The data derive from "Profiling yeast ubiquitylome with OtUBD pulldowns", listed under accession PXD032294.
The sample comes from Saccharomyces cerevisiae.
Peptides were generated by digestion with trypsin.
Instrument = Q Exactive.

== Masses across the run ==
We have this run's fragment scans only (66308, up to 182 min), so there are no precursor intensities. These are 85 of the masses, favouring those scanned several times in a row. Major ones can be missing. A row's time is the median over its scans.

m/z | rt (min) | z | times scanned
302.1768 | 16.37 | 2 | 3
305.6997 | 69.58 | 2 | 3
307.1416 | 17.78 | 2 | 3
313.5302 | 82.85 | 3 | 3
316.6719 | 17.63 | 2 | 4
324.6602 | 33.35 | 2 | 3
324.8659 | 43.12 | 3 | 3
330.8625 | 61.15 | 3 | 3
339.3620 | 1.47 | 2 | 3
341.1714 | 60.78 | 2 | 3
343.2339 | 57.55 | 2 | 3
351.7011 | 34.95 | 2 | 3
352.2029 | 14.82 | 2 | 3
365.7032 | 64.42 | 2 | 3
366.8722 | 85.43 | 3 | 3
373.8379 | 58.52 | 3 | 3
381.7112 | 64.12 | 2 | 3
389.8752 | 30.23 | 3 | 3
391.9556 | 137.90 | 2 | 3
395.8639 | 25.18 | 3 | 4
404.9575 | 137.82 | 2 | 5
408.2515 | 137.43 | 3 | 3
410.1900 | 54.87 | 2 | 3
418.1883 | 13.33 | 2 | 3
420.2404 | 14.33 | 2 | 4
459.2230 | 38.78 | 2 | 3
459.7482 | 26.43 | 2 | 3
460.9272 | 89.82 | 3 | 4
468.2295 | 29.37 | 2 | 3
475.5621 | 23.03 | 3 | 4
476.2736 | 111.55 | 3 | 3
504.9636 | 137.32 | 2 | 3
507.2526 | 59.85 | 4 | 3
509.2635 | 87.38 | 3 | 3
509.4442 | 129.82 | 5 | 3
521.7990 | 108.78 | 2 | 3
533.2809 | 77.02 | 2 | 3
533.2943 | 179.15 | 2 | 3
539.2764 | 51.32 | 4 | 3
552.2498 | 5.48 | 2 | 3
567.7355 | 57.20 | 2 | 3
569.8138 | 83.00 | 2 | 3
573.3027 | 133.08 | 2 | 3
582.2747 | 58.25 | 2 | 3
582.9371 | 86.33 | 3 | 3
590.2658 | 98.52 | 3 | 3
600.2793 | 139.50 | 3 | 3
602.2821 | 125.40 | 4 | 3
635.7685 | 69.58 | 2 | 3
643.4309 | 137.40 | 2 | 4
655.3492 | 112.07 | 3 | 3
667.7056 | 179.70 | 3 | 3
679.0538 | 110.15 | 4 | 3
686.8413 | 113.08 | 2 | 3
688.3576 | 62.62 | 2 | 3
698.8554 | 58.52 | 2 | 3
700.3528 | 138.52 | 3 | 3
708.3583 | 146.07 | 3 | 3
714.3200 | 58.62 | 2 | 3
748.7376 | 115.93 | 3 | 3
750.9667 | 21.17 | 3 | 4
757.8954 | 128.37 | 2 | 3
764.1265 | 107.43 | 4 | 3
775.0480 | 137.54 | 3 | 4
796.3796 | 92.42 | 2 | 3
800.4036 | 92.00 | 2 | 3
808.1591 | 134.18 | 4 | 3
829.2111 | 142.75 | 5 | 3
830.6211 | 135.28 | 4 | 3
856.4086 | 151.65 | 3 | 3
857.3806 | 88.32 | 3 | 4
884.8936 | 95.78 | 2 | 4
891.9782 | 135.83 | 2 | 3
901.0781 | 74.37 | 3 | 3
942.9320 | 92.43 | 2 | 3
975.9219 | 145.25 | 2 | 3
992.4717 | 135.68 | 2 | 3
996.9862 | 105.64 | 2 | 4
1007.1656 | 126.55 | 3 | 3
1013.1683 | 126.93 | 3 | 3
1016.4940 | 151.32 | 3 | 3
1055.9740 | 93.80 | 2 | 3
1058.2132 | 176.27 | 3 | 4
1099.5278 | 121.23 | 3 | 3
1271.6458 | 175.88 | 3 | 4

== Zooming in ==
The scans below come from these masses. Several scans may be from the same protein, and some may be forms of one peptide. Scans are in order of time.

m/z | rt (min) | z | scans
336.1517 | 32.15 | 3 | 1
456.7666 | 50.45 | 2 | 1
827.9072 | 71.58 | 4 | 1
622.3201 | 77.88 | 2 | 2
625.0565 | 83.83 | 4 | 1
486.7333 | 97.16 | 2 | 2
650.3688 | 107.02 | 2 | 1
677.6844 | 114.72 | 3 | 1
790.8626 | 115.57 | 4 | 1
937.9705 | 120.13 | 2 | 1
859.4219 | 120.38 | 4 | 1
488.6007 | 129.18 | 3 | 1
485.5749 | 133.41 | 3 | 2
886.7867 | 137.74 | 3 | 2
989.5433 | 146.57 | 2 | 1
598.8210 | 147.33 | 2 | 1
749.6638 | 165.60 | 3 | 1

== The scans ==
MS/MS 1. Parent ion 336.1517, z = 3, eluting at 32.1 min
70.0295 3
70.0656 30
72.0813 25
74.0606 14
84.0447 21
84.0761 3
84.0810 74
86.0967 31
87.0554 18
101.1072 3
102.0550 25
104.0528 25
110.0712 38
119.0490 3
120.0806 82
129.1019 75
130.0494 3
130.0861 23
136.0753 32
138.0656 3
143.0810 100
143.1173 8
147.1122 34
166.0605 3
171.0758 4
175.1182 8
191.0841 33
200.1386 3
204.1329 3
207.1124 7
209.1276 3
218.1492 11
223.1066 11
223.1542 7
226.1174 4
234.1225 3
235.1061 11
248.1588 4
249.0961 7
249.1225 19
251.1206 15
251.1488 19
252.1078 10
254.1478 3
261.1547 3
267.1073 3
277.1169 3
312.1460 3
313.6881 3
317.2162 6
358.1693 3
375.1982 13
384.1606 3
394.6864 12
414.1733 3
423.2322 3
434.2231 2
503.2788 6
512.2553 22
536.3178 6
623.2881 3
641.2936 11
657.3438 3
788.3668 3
Annotated peaks:
74.0606,y(1)++
84.0447,imm. E-H2O
84.0810,imm. K-NH3
87.0554,imm. N
101.1072,imm. K
102.0550,imm. E
104.0528,imm. M
110.0712,imm. H
120.0806,imm. F
129.1019,y(1)-H2O
130.0861,y(1)-NH3
147.1122,y(1)
191.0841,a(2)
261.1547,y(2)
312.1460,y(5)-H2O++
358.1693,y(3)-NH3
375.1982,y(3)
394.6864,y(6)++
414.1733,int(FEH)
512.2553,y(4)
623.2881,y(5)-H2O
641.2936,y(5)
788.3668,y(6)
Proposed peptide: SMFEHNNK [99%]
From: Dolichyl-phosphate-mannose--protein mannosyltransferase 4 (PMT4, P46971)

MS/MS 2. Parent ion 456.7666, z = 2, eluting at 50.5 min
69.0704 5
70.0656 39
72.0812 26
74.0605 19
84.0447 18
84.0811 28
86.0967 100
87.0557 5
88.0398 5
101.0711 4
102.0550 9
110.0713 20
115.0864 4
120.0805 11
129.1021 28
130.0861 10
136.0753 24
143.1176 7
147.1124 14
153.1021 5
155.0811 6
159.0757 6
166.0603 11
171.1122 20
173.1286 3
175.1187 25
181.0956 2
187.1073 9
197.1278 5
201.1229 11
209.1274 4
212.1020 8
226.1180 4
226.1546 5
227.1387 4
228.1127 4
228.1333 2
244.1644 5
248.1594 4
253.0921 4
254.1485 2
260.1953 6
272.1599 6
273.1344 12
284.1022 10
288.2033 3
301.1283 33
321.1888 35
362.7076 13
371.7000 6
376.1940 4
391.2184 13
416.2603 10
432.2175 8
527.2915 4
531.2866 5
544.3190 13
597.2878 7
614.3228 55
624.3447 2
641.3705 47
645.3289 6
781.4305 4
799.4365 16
Annotated peaks:
70.0656,imm. P
74.0605,imm. T
84.0447,imm. Q-NH3
86.0967,imm. L/I
101.0711,imm. Q
143.1176,a(2)
153.1021,b(2)-H2O
159.0757,int(GT)
171.1122,b(2)
175.1187,y(1)
226.1180,int(PQ)
244.1644,a(3)
254.1485,b(3)-H2O
272.1599,b(3)
288.2033,y(2)
321.1888,y(5)++
362.7076,y(6)-H2O++
391.2184,y(7)-H2O++
416.2603,y(3)
527.2915,y(4)-NH3
544.3190,y(4)
624.3447,y(5)-NH3
641.3705,y(5)
781.4305,y(7)-H2O
799.4365,y(7)
Proposed peptide: IGTPQQLR [99%]
From: Pyruvate kinase 2 (PYK2, P52489)

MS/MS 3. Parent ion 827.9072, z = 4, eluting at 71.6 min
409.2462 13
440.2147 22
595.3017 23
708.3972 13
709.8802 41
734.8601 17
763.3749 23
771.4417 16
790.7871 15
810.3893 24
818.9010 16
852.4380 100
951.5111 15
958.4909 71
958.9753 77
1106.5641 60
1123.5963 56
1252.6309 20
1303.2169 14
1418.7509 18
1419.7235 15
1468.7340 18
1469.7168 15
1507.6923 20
Annotated peaks: -
Proposed peptide: unidentified

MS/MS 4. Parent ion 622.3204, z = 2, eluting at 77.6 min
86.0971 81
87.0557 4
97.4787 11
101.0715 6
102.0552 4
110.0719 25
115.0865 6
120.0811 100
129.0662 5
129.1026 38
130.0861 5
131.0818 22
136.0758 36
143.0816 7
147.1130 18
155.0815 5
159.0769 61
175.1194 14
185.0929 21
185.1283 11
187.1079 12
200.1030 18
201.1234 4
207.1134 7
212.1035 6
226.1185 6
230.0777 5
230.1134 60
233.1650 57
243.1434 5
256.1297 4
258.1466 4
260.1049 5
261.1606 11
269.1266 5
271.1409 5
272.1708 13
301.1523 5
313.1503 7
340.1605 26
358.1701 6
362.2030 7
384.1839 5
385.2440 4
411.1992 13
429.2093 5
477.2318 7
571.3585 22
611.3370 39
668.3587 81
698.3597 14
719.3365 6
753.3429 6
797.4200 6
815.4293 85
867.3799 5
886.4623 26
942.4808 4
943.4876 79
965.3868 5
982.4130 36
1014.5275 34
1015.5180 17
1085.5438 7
Annotated peaks: -
Proposed peptide: no confident match

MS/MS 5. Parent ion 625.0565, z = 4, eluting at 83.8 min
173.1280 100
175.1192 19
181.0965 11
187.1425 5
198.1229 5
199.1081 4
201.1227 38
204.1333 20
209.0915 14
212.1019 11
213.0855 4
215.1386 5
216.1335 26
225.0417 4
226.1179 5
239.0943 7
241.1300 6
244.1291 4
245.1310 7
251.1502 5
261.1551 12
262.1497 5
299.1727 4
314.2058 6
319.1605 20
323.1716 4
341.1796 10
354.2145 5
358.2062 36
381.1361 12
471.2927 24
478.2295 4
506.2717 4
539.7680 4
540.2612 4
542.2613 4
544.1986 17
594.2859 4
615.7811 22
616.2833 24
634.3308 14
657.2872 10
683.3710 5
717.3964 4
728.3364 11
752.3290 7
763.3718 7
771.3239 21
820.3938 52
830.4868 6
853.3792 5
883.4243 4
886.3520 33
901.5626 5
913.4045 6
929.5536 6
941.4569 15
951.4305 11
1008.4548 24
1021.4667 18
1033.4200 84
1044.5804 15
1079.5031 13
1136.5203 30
Annotated peaks:
173.1280,a(2)
201.1227,b(2)
244.1291,y(2)-NH3
261.1551,y(2)
314.2058,b(3)
341.1796,y(3)-NH3
358.2062,y(3)
471.2927,y(4)
539.7680,y(10)++
683.3710,y(6)
728.3364,y(20)+++
883.4243,y(16)++
941.4569,y(9)
Proposed peptide: SLLMATNKEDSLDHGSNPDLPNK as its M+1 isotope [90%]
From: Twinfilin-1 (TWF1, P53250)

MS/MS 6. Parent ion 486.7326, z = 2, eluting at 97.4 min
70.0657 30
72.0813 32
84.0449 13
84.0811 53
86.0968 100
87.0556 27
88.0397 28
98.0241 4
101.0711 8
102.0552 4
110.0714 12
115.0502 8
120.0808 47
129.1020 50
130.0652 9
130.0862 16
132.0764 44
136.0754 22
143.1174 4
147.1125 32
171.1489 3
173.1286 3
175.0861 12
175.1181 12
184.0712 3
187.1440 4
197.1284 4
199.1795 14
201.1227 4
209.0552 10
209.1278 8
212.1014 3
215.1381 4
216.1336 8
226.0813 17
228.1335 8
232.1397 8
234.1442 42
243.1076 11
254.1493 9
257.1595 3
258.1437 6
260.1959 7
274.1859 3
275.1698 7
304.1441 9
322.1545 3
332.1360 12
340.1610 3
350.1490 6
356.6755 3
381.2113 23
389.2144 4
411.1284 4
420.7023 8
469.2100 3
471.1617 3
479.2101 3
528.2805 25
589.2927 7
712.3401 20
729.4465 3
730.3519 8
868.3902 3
Annotated peaks: -
Proposed peptide: unknown

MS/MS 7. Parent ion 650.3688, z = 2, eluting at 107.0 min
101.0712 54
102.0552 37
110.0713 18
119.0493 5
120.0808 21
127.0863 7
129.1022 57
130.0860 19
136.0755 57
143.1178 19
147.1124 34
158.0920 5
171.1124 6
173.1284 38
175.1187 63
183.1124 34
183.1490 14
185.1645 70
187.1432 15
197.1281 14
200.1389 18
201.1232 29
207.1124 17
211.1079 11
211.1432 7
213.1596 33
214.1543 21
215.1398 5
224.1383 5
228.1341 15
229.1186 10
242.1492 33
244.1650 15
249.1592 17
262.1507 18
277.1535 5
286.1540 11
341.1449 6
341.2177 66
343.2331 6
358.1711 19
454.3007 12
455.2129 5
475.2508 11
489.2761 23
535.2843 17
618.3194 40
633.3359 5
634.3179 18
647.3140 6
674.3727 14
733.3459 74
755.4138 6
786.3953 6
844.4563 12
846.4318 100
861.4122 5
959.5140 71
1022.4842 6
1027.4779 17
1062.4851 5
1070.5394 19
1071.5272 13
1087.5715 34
Annotated peaks:
101.0712,imm. Q
102.0552,imm. E
158.0920,y(1)-NH3
175.1187,y(1)
185.1645,a(2)
200.1389,int(NL-CO)
201.1232,int(ID-CO)
213.1596,b(2)
214.1543,int(LQ-CO)
228.1341,int(NL)
229.1186,int(ID)
242.1492,int(LQ)
341.2177,b(3)
358.1711,y(6)-H2O++
454.3007,b(4)
489.2761,y(4)
535.2843,y(9)-H2O++
618.3194,y(5)
733.3459,y(6)
846.4318,y(7)
959.5140,y(8)
1070.5394,y(9)-NH3
1087.5715,y(9)
Proposed peptide: VLQIIDESNLR [99%]
From: Pyruvate kinase 2 (PYK2, P52489)

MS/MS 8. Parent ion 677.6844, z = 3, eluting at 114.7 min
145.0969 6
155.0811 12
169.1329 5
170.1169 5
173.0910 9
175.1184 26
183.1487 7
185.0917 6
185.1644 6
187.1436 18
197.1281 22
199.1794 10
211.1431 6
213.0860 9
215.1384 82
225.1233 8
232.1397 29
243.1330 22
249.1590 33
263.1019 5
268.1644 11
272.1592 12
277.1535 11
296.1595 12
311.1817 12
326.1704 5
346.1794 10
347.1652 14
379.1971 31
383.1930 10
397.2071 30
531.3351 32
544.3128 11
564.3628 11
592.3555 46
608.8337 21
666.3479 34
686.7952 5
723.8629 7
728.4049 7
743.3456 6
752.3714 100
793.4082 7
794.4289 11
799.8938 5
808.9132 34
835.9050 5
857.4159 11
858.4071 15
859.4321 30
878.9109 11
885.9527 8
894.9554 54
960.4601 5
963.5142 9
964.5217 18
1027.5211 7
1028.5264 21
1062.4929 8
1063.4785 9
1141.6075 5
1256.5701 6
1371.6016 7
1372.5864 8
Annotated peaks:
145.0969,int(AT-CO)
155.0811,int(AT-H2O)
173.0910,int(AT)
175.1184,y(1)
215.1384,a(2)
225.1233,b(2)-H2O
243.1330,b(2)
272.1592,int(TIG)
296.1595,b(3)-H2O
397.2071,b(4)-H2O
531.3351,y(4)
544.3128,y(9)++
608.8337,y(10)++
666.3479,y(11)++
723.8629,y(12)++
728.4049,y(6)-NH3
752.3714,y(13)++
808.9132,y(14)++
859.4321,y(15)++
885.9527,y(16)-H2O++
894.9554,y(16)++
Proposed peptide: EIATIGDDETQIVDTVRR [99%]
From: Uncharacterized protein YMR178W (YMR178W, Q03219)

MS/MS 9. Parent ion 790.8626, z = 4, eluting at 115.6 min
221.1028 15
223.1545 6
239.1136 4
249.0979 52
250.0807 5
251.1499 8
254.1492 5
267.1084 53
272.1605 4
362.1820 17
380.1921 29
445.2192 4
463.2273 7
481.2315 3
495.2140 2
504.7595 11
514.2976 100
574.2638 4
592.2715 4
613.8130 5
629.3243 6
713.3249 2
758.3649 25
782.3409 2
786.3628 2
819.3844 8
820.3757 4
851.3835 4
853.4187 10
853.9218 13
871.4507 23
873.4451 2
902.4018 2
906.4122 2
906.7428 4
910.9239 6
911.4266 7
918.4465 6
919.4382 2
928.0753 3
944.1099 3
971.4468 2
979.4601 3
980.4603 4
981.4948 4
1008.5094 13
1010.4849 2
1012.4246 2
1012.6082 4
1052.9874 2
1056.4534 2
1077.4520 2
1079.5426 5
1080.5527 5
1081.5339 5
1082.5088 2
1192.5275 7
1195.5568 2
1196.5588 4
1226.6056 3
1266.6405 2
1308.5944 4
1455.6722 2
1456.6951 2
Annotated peaks: -
Proposed peptide: unknown

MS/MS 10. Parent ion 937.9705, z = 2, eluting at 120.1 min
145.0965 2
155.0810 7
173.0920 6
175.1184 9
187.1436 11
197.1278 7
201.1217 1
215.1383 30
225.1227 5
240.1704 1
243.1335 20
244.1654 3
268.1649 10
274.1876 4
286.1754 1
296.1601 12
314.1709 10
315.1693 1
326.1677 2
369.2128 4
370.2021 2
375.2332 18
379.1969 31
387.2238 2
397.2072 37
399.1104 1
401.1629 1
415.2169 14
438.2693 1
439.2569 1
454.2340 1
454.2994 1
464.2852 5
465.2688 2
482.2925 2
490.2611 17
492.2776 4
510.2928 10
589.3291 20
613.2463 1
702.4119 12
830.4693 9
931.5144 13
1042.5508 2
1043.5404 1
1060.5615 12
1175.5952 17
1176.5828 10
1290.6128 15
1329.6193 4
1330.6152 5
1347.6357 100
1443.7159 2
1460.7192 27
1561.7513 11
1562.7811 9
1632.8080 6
Against scan 8, the neutral mass is about 156.10 Da lighter. Shared peaks include scan 8's b(2) and y(1). Moved by the same mass: that scan's y(4) to 375.2332 (y(3) here).
Annotated peaks:
145.0965,int(AT-CO)
155.0810,int(AT-H2O)
173.0920,int(AT)
175.1184,y(1)
201.1217,int(TV)
215.1383,a(2)
225.1227,b(2)-H2O
243.1335,b(2)
274.1876,y(2)
286.1754,a(3)
296.1601,b(3)-H2O
314.1709,b(3)
375.2332,y(3)
387.2238,a(4)
397.2072,b(4)-H2O
401.1629,int(IGDD)
415.2169,b(4)
490.2611,y(4)
510.2928,b(5)-H2O
589.3291,y(5)
702.4119,y(6)
830.4693,y(7)
931.5144,y(8)
1042.5508,y(9)-H2O
1043.5404,y(9)-NH3
1060.5615,y(9)
1175.5952,y(10)
1290.6128,y(11)
1329.6193,y(12)-H2O
1330.6152,y(12)-NH3
1347.6357,y(12)
1460.7192,y(13)
1561.7513,y(14)
1632.8080,y(15)
Proposed peptide: EIATIGDDETQIVDTVR [99%]
From: Uncharacterized protein YMR178W (YMR178W, Q03219)

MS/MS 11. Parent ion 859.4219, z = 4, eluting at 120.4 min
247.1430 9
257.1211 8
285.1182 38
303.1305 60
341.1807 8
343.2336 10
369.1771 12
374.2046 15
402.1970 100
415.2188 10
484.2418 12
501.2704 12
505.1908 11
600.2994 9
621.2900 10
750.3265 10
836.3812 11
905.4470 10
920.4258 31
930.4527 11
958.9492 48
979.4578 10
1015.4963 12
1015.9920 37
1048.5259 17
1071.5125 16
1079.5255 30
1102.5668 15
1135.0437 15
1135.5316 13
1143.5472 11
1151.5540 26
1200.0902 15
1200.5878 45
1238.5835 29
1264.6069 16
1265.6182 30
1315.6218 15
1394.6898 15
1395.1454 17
Annotated peaks:
247.1430,int(VF)
285.1182,b(3)-H2O
303.1305,b(3)
374.2046,a(4)
402.1970,b(4)
415.2188,int(ATEL)
484.2418,b(5)-NH3
501.2704,b(5)
621.2900,y(6)
750.3265,y(7)
920.4258,y(9)
958.9492,y(18)++
1015.4963,y(19)++
1048.5259,y(10)
1079.5255,y(20)++
1135.0437,y(21)-NH3++
1143.5472,y(21)++
1200.0902,y(22)++
1264.6069,y(12)
Proposed peptide: SSQVVFSATELQQLTQQSHATDKGIEGSENSK [90%]
From: Chromatin structure-remodeling complex protein RSC14 (LDB7, P38210)

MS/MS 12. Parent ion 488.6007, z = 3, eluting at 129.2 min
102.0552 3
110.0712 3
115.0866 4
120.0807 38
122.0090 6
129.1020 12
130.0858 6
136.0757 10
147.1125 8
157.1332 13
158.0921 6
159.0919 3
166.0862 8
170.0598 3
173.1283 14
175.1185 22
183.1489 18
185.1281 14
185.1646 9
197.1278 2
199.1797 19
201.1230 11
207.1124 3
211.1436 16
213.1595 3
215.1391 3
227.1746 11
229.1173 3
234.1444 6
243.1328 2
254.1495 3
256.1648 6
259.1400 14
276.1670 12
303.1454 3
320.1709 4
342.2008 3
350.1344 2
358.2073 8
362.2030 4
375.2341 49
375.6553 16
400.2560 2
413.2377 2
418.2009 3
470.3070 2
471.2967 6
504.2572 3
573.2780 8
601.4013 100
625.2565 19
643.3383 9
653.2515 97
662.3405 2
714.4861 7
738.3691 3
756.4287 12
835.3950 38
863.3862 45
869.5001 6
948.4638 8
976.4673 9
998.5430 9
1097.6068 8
Annotated peaks:
136.0757,imm. Y
158.0921,y(1)-NH3
173.1283,int(VT-CO)
175.1185,y(1)
183.1489,int(PI-CO)
185.1646,int(LV-CO)
199.1797,int(II-CO)
201.1230,int(VT)
211.1436,int(PI)
213.1595,int(LV)
227.1746,int(II)
259.1400,y(2)-NH3
276.1670,y(2)
303.1454,b(2)-NH3
320.1709,b(2)
358.2073,y(3)-NH3
375.2341,y(3)
375.6553,b(6)++
470.3070,y(4)-H2O
504.2572,b(4)
601.4013,y(5)
625.2565,a(5)
653.2515,b(5)
714.4861,y(6)
835.3950,a(7)
863.3862,b(7)
976.4673,b(8)
Proposed peptide: YRPSC[Methylthio]PIILVTR [99%]
From: Pyruvate kinase 2 (PYK2, P52489)

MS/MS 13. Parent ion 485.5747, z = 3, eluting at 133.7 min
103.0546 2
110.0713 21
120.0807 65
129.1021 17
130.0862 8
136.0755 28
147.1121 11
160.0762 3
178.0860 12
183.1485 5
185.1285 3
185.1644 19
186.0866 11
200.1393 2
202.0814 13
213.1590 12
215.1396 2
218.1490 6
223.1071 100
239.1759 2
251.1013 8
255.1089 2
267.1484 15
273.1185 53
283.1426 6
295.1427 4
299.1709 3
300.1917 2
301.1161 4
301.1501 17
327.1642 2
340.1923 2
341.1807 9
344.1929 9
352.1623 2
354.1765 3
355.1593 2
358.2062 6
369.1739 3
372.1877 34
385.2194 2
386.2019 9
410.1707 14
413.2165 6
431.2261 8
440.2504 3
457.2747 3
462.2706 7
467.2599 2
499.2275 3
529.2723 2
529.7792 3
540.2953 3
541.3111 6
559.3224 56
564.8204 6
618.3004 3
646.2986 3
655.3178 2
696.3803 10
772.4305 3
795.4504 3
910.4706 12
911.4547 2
Annotated peaks:
110.0713,imm. H
120.0807,imm. F
129.1021,y(1)-H2O
130.0862,y(1)-NH3
136.0755,imm. Y
147.1121,y(1)
200.1393,y(2)-H2O
218.1490,y(2)
223.1071,a(2)
251.1013,b(2)
267.1484,int(FF-CO)
295.1427,int(FF)
352.1623,int(DVH)
410.1707,int(FFD)
413.2165,int(PPFA)
462.2706,y(4)
499.2275,int(FDVH)
529.2723,y(9)++
529.7792,y(9)++ isotope
559.3224,y(5)
696.3803,y(6)
795.4504,y(7)
910.4706,y(8)
Proposed peptide: SYFFDVHPPFAK [99%]
From: Dolichyl-phosphate-mannose--protein mannosyltransferase 4 (PMT4, P46971)

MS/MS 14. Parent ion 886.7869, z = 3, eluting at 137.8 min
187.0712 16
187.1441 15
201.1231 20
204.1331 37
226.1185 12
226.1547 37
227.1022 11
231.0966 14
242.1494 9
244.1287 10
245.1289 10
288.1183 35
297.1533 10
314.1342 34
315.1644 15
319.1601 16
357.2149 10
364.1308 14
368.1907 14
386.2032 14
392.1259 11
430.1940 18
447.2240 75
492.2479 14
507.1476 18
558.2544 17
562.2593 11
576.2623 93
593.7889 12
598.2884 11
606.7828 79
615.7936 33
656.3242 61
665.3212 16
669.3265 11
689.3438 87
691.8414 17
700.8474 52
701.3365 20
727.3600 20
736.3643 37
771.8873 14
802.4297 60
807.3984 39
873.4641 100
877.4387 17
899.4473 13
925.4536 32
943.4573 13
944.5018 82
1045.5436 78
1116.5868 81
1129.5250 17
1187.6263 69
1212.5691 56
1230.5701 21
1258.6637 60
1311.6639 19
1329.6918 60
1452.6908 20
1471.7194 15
Annotated peaks:
187.0712,b(2)
201.1231,int(TV)
204.1331,y(2)
226.1185,int(AAT-H2O)
226.1547,int(PK)
231.0966,int(TE)
242.1494,int(VAA)
244.1287,int(AAT)
288.1183,b(3)
297.1533,b(6)-NH3++
315.1644,int(AAAT)
319.1601,y(3)
357.2149,int(TAAI)
430.1940,y(4)-NH3
447.2240,y(4)
558.2544,y(5)-H2O
576.2623,y(5)
606.7828,b(12)-H2O++
615.7936,b(12)++
656.3242,b(13)-H2O++
665.3212,b(13)++
689.3438,y(6)
691.8414,b(14)-H2O++
700.8474,b(14)++
727.3600,b(15)-H2O++
736.3643,b(15)++
771.8873,b(16)++
802.4297,y(7)
807.3984,b(17)++
873.4641,y(8)
899.4473,b(9)
944.5018,y(9)
1045.5436,y(10)
1116.5868,y(11)
1129.5250,b(11)
1187.6263,y(12)
1212.5691,b(12)-H2O
1230.5701,b(12)
1258.6637,y(13)
1329.6918,y(14)
1471.7194,b(15)
Proposed peptide: DATPKPTSTTETVAAAATAAILEQDGK [99%]
From: Pyruvate kinase 2 (PYK2, P52489)

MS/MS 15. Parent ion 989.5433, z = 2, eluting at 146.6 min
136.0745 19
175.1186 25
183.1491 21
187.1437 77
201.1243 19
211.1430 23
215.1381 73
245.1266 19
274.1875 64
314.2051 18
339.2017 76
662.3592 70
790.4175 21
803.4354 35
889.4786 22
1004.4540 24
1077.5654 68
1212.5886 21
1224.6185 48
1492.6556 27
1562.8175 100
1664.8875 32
Annotated peaks:
136.0745,imm. Y
175.1186,y(1)
183.1491,int(PL-CO)
187.1437,a(2)
201.1243,int(VT)
211.1430,int(PL)
215.1381,b(2)
314.2051,b(3)
339.2017,int(PLQ)
662.3592,y(5)
790.4175,y(6)
889.4786,y(7)
1077.5654,y(9)
1224.6185,y(10)
1562.8175,y(13)
Proposed peptide: TLVTPLQFSTVQPNLYR as its M+1 isotope [99%]
From: Putative tyrosine-protein phosphatase OCA6 (OCA6, Q12454)

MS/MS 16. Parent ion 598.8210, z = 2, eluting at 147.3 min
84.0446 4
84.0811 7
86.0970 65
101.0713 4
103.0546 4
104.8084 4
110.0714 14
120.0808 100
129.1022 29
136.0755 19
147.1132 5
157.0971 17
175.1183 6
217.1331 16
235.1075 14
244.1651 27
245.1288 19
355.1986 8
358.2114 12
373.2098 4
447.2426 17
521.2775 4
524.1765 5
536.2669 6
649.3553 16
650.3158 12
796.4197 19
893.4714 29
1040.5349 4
Annotated peaks:
84.0446,imm. E-H2O
84.0811,imm. K-NH3
86.0970,imm. L/I
120.0808,imm. F
129.1022,a(2)
136.0755,imm. Y
147.1132,y(1)
157.0971,b(2)
217.1331,int(FP-CO)
244.1651,y(2)
245.1288,int(FP)
355.1986,y(3)-H2O
358.2114,int(PFL)
373.2098,y(3)
447.2426,y(7)++
521.2775,int(PFLY)
536.2669,y(4)
649.3553,y(5)
650.3158,int(PFLYE)
796.4197,y(6)
893.4714,y(7)
1040.5349,y(8)
Proposed peptide: GVFPFLYEPK [99%]
From: Pyruvate kinase 2 (PYK2, P52489)

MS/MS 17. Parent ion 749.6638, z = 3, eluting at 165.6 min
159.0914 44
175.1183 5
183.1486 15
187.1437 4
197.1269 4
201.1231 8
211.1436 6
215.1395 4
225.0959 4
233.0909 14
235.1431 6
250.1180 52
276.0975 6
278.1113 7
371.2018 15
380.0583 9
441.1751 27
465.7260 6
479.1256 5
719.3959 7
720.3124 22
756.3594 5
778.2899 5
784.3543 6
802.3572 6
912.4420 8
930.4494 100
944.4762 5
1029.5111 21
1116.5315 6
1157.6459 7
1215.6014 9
Annotated peaks:
159.0914,imm. W
183.1486,int(PI-CO)
197.1269,int(VP)
201.1231,int(SI)
211.1436,int(PI)
225.0959,int(SH)
250.1180,a(2)
278.1113,b(2)
371.2018,y(3)
380.0583,int(C[Methylthio]DD)
441.1751,b(3)
465.7260,y(8)++
479.1256,int(VC[Methylthio]DD)
720.3124,y(6)
912.4420,y(8)-H2O
930.4494,y(8)
1029.5111,y(9)
1215.6014,y(10)
Proposed peptide: NYYVC[Methylthio]DDLWVPIC[Methylthio]SISHK [90%]
From: Uncharacterized protein YMR178W (YMR178W, Q03219)

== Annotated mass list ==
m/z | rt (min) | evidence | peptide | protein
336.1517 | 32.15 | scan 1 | SMFEHNNK | PMT4
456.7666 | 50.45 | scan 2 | IGTPQQLR | PYK2
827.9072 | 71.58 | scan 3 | unassigned | -
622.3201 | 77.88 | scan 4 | unassigned | -
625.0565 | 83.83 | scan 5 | SLLMATNKEDSLDHGSNPDLPNK as its M+1 isotope | TWF1
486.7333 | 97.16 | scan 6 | unassigned | -
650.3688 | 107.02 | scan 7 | VLQIIDESNLR | PYK2
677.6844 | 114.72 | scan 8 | EIATIGDDETQIVDTVRR | YMR178W
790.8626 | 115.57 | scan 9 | unassigned | -
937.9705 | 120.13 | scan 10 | EIATIGDDETQIVDTVR | YMR178W
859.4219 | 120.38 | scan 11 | SSQVVFSATELQQLTQQSHATDKGIEGSENSK | LDB7
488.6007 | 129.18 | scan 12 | YRPSC[Methylthio]PIILVTR | PYK2
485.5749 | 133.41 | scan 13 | SYFFDVHPPFAK | PMT4
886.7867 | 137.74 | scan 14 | DATPKPTSTTETVAAAATAAILEQDGK | PYK2
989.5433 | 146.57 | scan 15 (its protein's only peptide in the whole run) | TLVTPLQFSTVQPNLYR as its M+1 isotope | OCA6 (rests on one peptide)
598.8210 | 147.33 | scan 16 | GVFPFLYEPK | PYK2
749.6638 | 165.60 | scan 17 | NYYVC[Methylthio]DDLWVPIC[Methylthio]SISHK | YMR178W

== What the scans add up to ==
- Scans 1 and 13: 2 peptides of Dolichyl-phosphate-mannose--protein mannosyltransferase 4 (PMT4, P46971). These scans cover residues 95-106 and 551-558 of its 762 residues.
- Scans 2, 7, 12, 14 and 16: 5 peptides of Pyruvate kinase 2 (PYK2, P52489). These scans cover residues 14-21, 156-166, 372-398, 416-427 and 440-449 of its 506 residues.
- Scans 8, 10 and 17: 3 peptides of Uncharacterized protein YMR178W (YMR178W, Q03219). These scans cover residues 41-58 and 134-151 of its 274 residues.